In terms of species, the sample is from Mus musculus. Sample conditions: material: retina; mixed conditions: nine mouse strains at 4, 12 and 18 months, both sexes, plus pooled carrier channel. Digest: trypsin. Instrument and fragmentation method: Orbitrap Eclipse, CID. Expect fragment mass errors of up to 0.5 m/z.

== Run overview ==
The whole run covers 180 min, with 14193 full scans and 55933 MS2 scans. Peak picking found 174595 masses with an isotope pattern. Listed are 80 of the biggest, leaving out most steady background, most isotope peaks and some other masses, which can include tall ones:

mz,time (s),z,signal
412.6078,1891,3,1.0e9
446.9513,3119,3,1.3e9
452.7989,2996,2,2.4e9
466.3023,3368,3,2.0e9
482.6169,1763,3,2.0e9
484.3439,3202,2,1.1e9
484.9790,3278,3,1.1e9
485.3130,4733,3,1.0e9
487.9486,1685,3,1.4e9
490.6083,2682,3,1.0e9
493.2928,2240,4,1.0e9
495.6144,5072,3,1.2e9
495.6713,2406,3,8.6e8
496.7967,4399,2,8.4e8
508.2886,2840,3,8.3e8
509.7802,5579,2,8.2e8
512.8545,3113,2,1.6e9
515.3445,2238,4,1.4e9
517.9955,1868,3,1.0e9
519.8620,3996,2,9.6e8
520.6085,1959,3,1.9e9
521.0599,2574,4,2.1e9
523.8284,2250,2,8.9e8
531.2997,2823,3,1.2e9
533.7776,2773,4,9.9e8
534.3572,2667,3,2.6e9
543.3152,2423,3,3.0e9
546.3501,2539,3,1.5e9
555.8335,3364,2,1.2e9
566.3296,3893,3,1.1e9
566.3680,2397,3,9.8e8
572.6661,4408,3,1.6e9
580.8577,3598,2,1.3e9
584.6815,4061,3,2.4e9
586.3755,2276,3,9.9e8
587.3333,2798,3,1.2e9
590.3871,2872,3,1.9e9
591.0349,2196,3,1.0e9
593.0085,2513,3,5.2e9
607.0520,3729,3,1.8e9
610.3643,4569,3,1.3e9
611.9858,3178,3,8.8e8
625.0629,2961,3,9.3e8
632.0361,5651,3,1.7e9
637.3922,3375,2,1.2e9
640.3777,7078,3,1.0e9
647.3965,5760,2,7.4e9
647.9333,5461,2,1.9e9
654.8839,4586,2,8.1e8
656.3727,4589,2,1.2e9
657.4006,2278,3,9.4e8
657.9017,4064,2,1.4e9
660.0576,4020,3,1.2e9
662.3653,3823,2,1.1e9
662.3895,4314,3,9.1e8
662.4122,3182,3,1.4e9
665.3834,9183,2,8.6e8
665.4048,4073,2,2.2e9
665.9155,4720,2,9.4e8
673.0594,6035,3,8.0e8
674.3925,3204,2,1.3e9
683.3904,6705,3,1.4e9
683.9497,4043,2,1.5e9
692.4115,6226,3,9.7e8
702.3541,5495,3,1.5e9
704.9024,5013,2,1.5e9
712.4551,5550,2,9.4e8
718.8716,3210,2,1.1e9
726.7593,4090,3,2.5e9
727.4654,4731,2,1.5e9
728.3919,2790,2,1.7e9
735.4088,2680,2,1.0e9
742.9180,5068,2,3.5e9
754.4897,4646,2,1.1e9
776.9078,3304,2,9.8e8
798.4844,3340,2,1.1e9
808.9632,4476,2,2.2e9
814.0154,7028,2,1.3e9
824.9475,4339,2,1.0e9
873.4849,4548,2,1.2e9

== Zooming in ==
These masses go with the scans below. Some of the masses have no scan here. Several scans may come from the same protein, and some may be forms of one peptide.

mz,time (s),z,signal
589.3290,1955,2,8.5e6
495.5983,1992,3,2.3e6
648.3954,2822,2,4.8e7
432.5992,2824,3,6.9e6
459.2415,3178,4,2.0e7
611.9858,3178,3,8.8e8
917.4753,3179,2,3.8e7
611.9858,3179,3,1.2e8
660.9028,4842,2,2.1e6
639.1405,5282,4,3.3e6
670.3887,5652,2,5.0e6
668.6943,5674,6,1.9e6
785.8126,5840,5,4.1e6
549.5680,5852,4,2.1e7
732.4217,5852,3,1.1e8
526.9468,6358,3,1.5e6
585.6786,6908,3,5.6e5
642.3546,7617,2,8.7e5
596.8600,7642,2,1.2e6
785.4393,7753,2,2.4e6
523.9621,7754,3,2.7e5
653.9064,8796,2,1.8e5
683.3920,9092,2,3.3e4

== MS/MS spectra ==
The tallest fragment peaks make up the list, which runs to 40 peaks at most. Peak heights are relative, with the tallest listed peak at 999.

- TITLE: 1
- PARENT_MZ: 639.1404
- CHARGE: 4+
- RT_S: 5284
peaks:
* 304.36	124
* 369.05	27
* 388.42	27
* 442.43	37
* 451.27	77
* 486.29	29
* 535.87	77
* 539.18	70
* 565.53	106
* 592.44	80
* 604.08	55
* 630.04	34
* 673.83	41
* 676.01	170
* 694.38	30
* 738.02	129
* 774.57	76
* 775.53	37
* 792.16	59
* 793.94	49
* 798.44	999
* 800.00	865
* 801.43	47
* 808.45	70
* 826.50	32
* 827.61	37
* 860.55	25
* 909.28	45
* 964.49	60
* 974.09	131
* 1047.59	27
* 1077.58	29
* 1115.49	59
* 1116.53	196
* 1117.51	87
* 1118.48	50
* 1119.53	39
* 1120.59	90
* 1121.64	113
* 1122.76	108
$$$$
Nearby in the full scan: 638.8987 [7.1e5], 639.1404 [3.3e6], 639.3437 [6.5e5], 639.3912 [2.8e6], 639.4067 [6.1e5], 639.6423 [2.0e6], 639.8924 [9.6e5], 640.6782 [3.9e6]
Fragment annotation: y2++ +K[TMTpro]R 304.36; y10++ 792.16; y11++ +A 827.61; y12++ +Y 909.28; b3++ +[TMTpro]-K[TMTpro]YA 486.29; b4++ +V 535.87; b5++ +L 592.44; b6++ +Y 673.83; b7++ +Q 738.02; b11++ 974.09
Rank 1: [TMTpro]-K[TMTpro]YAVLYQPLFDK[TMTpro]R - high, 99%

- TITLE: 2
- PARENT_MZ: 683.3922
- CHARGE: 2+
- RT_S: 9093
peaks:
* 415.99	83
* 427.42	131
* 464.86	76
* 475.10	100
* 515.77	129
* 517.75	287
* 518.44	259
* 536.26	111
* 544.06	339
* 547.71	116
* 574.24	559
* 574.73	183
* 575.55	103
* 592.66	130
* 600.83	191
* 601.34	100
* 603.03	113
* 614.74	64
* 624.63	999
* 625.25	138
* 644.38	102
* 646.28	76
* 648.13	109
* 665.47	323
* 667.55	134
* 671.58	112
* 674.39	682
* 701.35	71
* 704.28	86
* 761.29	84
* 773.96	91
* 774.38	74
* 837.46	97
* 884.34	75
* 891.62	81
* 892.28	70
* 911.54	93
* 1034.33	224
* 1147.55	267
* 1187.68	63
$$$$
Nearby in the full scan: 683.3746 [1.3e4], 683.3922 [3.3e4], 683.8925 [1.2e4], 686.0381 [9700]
Fragment annotation: y4+ 518.44; y5+ +F 665.47; y7+ +PE 891.62; b2+ +[TMTpro]-GI 475.10; b4+ +PE 701.35; b6+ +FW 1034.33; b7+ +L 1147.55; a3+ 544.06; parent-H2O++ 674.39
Rank 1: [TMTpro]-GIPEFWLTV - high, 99%

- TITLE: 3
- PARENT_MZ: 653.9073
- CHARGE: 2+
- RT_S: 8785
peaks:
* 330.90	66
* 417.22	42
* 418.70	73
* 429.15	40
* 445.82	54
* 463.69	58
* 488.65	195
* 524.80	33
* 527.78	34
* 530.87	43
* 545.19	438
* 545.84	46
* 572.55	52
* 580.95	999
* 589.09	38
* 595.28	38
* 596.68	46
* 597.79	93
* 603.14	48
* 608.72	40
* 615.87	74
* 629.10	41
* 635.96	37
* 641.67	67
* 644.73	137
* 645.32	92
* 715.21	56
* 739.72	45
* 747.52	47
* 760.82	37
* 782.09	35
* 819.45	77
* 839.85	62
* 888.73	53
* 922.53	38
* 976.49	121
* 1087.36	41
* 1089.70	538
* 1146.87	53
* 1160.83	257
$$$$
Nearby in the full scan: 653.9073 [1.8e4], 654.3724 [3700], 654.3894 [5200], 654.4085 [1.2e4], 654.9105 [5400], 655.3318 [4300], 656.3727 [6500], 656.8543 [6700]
Fragment annotation: b6+ 976.49; b7+ +L 1089.70; b8+ +A 1160.83
Rank 1: [TMTpro]-ILLANFLAQ - high, 99%

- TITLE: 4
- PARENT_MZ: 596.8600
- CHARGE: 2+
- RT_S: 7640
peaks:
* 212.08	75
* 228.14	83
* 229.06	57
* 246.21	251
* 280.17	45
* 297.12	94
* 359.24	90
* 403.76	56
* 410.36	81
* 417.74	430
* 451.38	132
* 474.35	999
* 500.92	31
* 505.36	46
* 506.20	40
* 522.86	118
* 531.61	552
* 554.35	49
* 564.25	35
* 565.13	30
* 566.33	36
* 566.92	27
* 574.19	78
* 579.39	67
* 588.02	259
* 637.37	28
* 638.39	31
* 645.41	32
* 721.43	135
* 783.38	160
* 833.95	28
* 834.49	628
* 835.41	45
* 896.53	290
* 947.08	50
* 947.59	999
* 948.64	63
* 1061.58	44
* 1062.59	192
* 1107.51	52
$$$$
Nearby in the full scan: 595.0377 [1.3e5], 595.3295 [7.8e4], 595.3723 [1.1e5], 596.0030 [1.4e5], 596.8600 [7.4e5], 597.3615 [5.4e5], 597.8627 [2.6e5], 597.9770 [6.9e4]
Fragment annotation: y2+ +NI 246.21; y3+ +I 359.24; b2+ +[TMTpro]-SI 505.36; b4+ +TD 721.43; b5+ +I 834.49; b6+ +I 947.59; b7+ +N 1061.58; y2-H2O+ 228.14; y7-H2O+ 783.38; parent-H2O++ 588.02; b5+ isotope 835.41; b6+ isotope 948.64
Rank 1: [TMTpro]-SITDIINI - high, 99%

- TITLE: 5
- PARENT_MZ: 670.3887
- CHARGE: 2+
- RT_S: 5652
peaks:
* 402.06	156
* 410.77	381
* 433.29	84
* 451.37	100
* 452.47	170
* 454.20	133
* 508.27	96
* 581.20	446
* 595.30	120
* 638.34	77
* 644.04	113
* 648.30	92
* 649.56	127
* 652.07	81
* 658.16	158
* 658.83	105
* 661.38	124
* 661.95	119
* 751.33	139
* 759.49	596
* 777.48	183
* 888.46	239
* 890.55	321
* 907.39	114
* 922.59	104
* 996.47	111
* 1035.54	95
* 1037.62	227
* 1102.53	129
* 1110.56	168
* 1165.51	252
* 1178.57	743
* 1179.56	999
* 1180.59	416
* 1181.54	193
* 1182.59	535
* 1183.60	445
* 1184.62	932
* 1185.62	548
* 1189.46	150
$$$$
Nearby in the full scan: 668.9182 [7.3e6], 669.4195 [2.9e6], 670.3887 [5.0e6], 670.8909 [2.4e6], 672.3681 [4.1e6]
Fragment annotation: y6+ 759.49; y7+ +E 888.46; b2+ +[TMTpro]-FE 581.20; b4+ +PV 777.48; b5+ +L 890.55; b6+ +F 1037.62; y3-NH3+ 433.29; parent-H2O++ 661.38
Rank 1: [TMTpro]-FEPVLFQR - high, 99%

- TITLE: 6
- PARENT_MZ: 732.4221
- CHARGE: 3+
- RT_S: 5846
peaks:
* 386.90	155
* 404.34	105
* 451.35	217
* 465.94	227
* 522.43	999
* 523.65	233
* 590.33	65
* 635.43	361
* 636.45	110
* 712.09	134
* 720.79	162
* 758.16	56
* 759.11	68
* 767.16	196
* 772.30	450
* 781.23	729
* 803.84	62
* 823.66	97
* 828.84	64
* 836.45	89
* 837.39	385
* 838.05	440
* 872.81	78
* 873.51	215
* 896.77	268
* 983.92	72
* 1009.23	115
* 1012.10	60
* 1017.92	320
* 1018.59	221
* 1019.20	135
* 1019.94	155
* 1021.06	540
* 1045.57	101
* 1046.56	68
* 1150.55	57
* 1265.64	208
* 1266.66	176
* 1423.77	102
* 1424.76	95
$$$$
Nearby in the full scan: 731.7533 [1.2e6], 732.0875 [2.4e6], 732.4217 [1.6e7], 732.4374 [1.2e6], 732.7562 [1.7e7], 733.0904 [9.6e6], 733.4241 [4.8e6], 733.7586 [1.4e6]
Fragment annotation: y1+ +K[TMTpro] 451.35; y2+ +A 522.43; y3+ +I 635.43; y5+ +TH 873.51; y6++ +G 465.94; y7+ +D 1045.57; y12++ 803.84; y13++ +W 896.77; b1+ +[TMTpro]-V 404.34; b2+ +W 590.33; b4+ +FV 836.45; b7+ +SNI 1150.55; b8+ +D 1265.64; b10+ +GT 1423.77; b11++ +H 781.23; b12++ +I 837.39; b13++ +A 872.81; y4++ or y8+++ 386.90; y3+ isotope 636.45; y7+ isotope 1046.56; b8+ isotope 1266.66; b10+ isotope 1424.76
Rank 1: [TMTpro]-VWFVSNIDGTHIAK[TMTpro] - high, 99%

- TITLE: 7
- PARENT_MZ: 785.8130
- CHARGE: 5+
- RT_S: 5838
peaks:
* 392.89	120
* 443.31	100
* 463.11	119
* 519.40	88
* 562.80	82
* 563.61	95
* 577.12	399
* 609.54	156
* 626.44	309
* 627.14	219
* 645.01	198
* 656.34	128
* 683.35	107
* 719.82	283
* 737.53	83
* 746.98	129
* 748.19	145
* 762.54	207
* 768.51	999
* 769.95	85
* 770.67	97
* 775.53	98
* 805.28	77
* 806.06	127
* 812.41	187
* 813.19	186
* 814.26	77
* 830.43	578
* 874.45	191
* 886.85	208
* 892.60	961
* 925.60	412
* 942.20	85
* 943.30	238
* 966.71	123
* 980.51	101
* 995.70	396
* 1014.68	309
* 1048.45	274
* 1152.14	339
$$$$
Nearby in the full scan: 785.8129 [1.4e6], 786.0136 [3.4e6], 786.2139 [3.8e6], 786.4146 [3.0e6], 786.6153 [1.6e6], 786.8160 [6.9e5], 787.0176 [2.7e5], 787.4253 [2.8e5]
Fragment annotation: y3+ +GTK[TMTpro] 609.54; y4+ +Q 737.53; y5+ +H 874.45; y10++ 769.95; y14++ 966.71; y15+++ +N[Deamidated] 683.35; y18+++ +PGT 768.51; y20+++ +GE 830.43; b2+ +[TMTpro]-VD 519.40; b3+ +H 656.34; b4++ +Q 392.89; b5++ +T 443.31; b8++ +GPI 577.12; b9++ +V 626.44; b11++ +WG 748.19; b12++ +E 812.41; b24+++ 980.51; y22+++ or b6-NH3+ 925.60
Rank 1: [TMTpro]-VDHQTGPIVWGEPGTN[Deamidated]GQHAFYQLIHQGTK[TMTpro] - fairly high, 90%

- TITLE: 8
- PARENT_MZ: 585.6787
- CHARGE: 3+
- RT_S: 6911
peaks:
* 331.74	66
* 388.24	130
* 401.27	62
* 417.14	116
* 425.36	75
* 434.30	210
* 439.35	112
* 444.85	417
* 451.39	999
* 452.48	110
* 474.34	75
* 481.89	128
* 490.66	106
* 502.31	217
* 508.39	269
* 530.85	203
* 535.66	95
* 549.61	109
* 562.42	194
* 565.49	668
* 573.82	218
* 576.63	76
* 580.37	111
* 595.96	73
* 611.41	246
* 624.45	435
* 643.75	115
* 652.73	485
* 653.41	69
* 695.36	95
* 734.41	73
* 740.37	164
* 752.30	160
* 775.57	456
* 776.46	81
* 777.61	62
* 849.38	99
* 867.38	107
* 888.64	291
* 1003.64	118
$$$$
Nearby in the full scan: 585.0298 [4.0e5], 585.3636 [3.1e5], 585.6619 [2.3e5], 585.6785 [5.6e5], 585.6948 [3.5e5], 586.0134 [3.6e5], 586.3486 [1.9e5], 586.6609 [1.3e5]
Fragment annotation: y1+ +K[TMTpro] 451.39; y2+ +E 580.37; y3+ +D 695.36; y5+ +DG 867.38; y8++ +PLL 595.96; b2+ +[TMTpro]-FI 565.49; b3++ +P 331.74; b4+ +L 775.57; b5+ +L 888.64; b5++ 444.85; b6+ +D 1003.64; b6++ 502.31; b7++ +G 530.85; y2-H2O+ 562.42; y4-H2O+ 734.41; y5-H2O++ 425.36; y6-H2O++ 481.89; y5++ or y1-NH3+ 434.30; y9++ or b9++ 652.73; y1+ isotope 452.48; b4+ isotope 776.46
Rank 1: [TMTpro]-FIPLLDGDEK[TMTpro] - high, 99%

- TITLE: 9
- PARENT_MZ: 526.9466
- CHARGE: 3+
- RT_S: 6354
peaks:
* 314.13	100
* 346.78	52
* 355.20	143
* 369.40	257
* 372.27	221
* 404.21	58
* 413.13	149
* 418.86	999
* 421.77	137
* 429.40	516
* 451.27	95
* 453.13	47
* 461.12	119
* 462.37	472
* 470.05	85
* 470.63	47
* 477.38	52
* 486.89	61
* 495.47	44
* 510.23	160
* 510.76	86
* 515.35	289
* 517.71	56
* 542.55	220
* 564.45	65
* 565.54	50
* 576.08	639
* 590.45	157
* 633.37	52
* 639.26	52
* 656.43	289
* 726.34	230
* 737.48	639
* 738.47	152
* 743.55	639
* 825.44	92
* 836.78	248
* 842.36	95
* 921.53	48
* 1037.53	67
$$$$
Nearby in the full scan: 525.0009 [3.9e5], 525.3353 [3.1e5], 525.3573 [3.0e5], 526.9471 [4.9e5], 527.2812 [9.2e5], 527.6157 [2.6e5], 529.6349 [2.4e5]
Against scan 6, this peptide measures about 616.43 Da lighter. The peaks in common include scan 6's b1+, b2+ and b4+. Shifted by that mass, divided by the ion's charge: that scan's y7+ to 429.40 (y4+ here), y12++ to 495.47 (y9++ here).
Fragment annotation: y3+ +GTH 314.13; y4+ +D 429.40; y5+ +I 542.55; y6+ +N 656.43; y7+ +S 743.55; y7++ 372.27; y8+ +V 842.36; y8++ 421.77; y9++ +F 495.47; b1+ +[TMTpro]-V 404.21; b2+ +W 590.45; b3+ +F 737.48; b3++ 369.40; b4+ +V 836.78; b4++ 418.86; b5++ +S 462.37; b6+ +N 1037.53; b7++ +I 576.08; b8++ +D 633.37; b3+ isotope 738.47
Rank 1: [TMTpro]-VWFVSNIDGTH - high, 99%

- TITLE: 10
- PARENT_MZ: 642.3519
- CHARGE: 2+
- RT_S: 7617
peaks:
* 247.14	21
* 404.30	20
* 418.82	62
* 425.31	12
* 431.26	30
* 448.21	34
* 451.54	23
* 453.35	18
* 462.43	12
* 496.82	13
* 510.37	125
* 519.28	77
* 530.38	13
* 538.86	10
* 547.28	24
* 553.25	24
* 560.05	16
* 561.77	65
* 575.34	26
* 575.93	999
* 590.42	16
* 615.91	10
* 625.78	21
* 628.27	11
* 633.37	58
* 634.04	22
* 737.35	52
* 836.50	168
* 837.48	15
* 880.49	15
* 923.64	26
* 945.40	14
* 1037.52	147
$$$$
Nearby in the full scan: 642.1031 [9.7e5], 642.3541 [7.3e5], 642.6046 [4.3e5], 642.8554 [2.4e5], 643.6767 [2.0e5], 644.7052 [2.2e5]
Compared with scan 9, the neutral mass is about 295.13 Da lighter. Recurring here: that scan's b1+, b3+, b4+ and b6+. Moved by the same mass: scan 9's y5+ to 247.14 (y2+ here), y7+ to 448.21 (y4+ here), y8+ to 547.28 (y5+ here).
Fragment annotation: y2+ +ID 247.14; y4+ +SN 448.21; y5+ +V 547.28; b1+ +[TMTpro]-V 404.30; b3+ +WF 737.35; b4+ +V 836.50; b5+ +S 923.64; b6+ +N 1037.52; y4-NH3+ 431.26; parent-H2O++ 633.37; b4+ isotope 837.48
Rank 1: [TMTpro]-VWFVSNID - high, 99%

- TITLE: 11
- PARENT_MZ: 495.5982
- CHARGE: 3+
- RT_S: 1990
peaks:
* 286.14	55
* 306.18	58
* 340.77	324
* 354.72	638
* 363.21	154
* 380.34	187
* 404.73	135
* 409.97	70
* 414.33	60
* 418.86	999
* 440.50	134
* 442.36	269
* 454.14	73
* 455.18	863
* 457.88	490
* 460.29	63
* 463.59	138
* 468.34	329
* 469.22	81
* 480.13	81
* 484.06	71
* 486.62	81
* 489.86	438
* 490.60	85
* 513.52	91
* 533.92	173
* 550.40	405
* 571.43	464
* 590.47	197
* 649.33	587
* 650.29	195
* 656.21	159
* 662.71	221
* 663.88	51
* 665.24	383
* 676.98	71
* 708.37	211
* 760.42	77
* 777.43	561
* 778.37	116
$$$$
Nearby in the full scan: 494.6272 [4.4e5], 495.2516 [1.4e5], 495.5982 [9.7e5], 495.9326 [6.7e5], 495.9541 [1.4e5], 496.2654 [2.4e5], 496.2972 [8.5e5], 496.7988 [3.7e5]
Fragment annotation: y2+ +MR 306.18; y4+ +ML 550.40; y5+ +V 649.33; y6+ +Q 777.43; y7++ +H 457.88; b1+ +[TMTpro]-H 442.36; b2+ +E 571.43; b2++ 286.14; b3+ +H 708.37; b3++ 354.72; b4++ +Q 418.86; b5++ +V 468.34; b6++ +M 533.92; b7++ +L 590.47; b8++ +M 656.21; y6-NH3+ 760.42; b4-H2O++ 409.97; a1+ 414.33; parent-H2O+++ 489.86; y5+ isotope 650.29; y6+ isotope 778.37
Rank 1: [TMTpro]-HEHQVMLMR - high, 99%

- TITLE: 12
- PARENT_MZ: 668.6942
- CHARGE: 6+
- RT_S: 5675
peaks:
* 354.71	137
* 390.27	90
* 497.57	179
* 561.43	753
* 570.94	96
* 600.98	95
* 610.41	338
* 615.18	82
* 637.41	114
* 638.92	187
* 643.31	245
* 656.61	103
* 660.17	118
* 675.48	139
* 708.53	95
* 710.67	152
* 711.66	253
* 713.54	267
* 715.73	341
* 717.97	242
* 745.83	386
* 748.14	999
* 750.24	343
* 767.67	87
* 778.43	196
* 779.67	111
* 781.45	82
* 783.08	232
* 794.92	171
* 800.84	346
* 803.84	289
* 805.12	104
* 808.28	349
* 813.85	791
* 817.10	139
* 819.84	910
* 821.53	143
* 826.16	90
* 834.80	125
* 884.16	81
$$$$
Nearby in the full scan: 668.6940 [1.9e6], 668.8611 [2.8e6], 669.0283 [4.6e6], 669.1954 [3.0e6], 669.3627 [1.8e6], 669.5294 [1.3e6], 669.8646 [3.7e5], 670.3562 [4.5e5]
Fragment annotation: y17+++ 715.73; y18+++ +P 748.14; y20+++ +GT 800.84; y21+++ +G 819.84; b3+ +[TMTpro]-FGQ 637.41; b4+ +A 708.53
Rank 1: [TMTpro]-FGQAATMEGIGAIGGTPPAFNRPAPGAEFAPNK[TMTpro]R - fairly high, 90%

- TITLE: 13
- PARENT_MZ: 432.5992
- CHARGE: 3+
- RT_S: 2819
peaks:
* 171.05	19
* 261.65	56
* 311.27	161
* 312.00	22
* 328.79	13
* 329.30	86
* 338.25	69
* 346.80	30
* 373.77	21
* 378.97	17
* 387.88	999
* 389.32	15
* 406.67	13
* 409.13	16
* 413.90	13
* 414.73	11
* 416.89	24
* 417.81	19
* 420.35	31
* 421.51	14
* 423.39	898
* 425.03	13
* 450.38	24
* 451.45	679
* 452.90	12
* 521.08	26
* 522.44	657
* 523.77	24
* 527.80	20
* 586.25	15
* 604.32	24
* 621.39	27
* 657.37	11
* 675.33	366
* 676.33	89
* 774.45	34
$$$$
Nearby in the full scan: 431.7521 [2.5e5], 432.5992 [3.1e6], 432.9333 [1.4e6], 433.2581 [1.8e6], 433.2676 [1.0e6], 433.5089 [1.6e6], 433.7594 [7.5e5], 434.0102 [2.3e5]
Fragment annotation: y1+ +K[TMTpro] 451.45; y2+ +A 522.44; y2++ 261.65; y3+ +V 621.39; y3++ 311.27; y4++ +A 346.80; b1+ +[TMTpro]-D 420.35; b3+ +PS 604.32; b4+ +A 675.33; b5+ +V 774.45; b5++ 387.88; b6++ +A 423.39; b4-H2O++ 329.30; b4+ isotope 676.33
Rank 1: [TMTpro]-DPSAVAK[TMTpro] - high, 99%

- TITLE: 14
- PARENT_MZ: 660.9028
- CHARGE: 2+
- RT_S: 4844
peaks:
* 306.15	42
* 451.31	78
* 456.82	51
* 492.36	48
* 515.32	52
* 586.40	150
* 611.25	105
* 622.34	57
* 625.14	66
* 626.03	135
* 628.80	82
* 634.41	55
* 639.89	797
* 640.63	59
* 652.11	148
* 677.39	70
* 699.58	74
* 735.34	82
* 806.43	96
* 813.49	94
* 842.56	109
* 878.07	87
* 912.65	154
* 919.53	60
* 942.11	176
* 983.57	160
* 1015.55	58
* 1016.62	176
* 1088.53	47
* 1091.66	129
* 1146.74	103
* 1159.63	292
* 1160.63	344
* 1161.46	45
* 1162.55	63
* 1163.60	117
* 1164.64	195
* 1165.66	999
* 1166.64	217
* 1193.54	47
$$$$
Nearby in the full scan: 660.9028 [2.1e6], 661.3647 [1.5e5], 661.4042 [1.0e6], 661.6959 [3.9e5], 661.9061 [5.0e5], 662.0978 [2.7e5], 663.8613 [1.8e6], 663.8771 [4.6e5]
Fragment annotation: y5+ 622.34; y6+ +L 735.34; y7+ +A 806.43; y8+ +L 919.53; b2+ +[TMTpro]-PL 515.32; b3+ +A 586.40; b4+ +L 699.58; b5+ +N 813.49; b6+ +V 912.65; b7+ +A 983.57; b8+ +Y 1146.74; parent-H2O++ 652.11
Rank 1: [TMTpro]-PLALNVAYR - high, 99%

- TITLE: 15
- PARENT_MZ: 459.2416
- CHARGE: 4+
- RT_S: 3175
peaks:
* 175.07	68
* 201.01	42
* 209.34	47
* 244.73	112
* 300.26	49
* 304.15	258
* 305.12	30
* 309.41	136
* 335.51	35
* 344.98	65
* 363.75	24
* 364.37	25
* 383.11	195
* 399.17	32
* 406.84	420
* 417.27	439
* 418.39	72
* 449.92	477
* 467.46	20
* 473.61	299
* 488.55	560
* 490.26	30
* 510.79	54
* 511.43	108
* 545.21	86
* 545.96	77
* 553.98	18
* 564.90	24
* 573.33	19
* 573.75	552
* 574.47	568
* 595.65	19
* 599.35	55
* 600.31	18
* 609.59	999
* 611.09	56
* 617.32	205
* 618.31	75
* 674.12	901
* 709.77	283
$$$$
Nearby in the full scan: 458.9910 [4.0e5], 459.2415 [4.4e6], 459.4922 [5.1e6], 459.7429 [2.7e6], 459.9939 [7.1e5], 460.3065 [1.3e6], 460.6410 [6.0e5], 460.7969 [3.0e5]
Fragment annotation: y1+ +R 175.07; y2+ +E 304.15; y3+ +L 417.27; y4++ +A 244.73; y5+ +E 617.32; y5++ 309.41; b5++ 363.75; b8++ +AEY 545.21; b9++ +G 573.75; b10++ +A 609.59; b11++ +E 674.12; b12++ +A 709.77; y5-H2O+ 599.35; b9-H2O++ 564.90; y5+ isotope 618.31
Rank 1: [TMTpro]-IGGHGAEYGAEALER - high, 98%

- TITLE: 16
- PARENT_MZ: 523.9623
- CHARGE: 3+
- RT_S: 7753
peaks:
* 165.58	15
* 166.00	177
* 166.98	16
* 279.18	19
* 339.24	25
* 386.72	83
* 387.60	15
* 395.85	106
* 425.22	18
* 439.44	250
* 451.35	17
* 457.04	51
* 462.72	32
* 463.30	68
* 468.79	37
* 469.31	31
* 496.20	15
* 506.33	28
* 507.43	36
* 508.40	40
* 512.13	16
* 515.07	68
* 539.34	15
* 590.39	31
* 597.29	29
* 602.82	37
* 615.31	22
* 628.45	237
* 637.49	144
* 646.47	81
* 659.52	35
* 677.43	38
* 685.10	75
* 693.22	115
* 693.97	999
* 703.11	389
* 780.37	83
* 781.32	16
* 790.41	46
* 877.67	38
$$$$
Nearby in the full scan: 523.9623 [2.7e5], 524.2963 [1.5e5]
Fragment annotation: y1+ +F 166.00; y6+ 693.22; y7+ +S 780.37; b3+ +[TMTpro]-TLA 590.39; b4+ +S 677.43; b5+ +L 790.41; b5++ 395.85; b6+ +S 877.67; b6++ 439.44; b9++ +PET 602.82; b10++ +S 646.47; b11++ +L 703.11; b10-H2O++ 637.49; b11-H2O++ 693.97; y7+ isotope 781.32
Rank 1: [TMTpro]-TLASLSPETSLF - fairly high, 90%

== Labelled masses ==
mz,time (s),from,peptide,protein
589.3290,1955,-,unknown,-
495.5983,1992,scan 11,[TMTpro]-HEHQVMLMR,Nono
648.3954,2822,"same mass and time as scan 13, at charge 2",[TMTpro]-DPSAVAK[TMTpro],Gpi
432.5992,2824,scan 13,[TMTpro]-DPSAVAK[TMTpro],Gpi
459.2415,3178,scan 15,[TMTpro]-IGGHGAEYGAEALER,Hba (or a close relative)
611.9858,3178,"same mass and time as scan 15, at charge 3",[TMTpro]-IGGHGAEYGAEALER,Hba (or a close relative)
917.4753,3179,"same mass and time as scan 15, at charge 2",[TMTpro]-IGGHGAEYGAEALER,Hba (or a close relative)
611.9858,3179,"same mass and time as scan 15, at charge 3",[TMTpro]-IGGHGAEYGAEALER,Hba (or a close relative)
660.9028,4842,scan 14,[TMTpro]-PLALNVAYR,Ilf2
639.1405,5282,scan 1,[TMTpro]-K[TMTpro]YAVLYQPLFDK[TMTpro]R,Nap1l1
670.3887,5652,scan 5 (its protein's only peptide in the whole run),[TMTpro]-FEPVLFQR,Kcnj14 (rests on one peptide)
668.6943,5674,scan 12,[TMTpro]-FGQAATMEGIGAIGGTPPAFNRPAPGAEFAPNK[TMTpro]R,Nono
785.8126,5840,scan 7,[TMTpro]-VDHQTGPIVWGEPGTN[Deamidated]GQHAFYQLIHQGTK[TMTpro],Gpi
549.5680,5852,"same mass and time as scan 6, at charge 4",[TMTpro]-VWFVSNIDGTHIAK[TMTpro],Gpi
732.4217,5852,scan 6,[TMTpro]-VWFVSNIDGTHIAK[TMTpro],Gpi
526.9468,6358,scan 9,[TMTpro]-VWFVSNIDGTH,Gpi
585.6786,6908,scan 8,[TMTpro]-FIPLLDGDEK[TMTpro],Map4
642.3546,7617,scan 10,[TMTpro]-VWFVSNID,Gpi
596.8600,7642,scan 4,[TMTpro]-SITDIINI,Gpi
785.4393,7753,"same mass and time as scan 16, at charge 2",[TMTpro]-TLASLSPETSLF,Gpi
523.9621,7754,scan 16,[TMTpro]-TLASLSPETSLF,Gpi
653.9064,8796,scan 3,[TMTpro]-ILLANFLAQ,Gpi
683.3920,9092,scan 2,[TMTpro]-GIPEFWLTV,Nap1l1

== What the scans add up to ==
- Scans 1 and 2: 2 peptides of Nucleosome assembly protein 1-like 1 (Nap1l1, P28656). These scans cover residues 105-117 and 166-174 of its 391 residues.
- Scans 3, 4, 6, 7, 9, 10, 13 and 16: 8 peptides of Glucose-6-phosphate isomerase (Gpi, P06745). These scans cover residues 148-155, 181-206, 235-241, 371-400 and 424-432 of its 558 residues.
- Scans 11 and 12: 2 peptides of Non-POU domain-containing octamer-binding protein (Nono, Q99K48). These scans cover residues 307-315 and 437-470 of its 473 residues.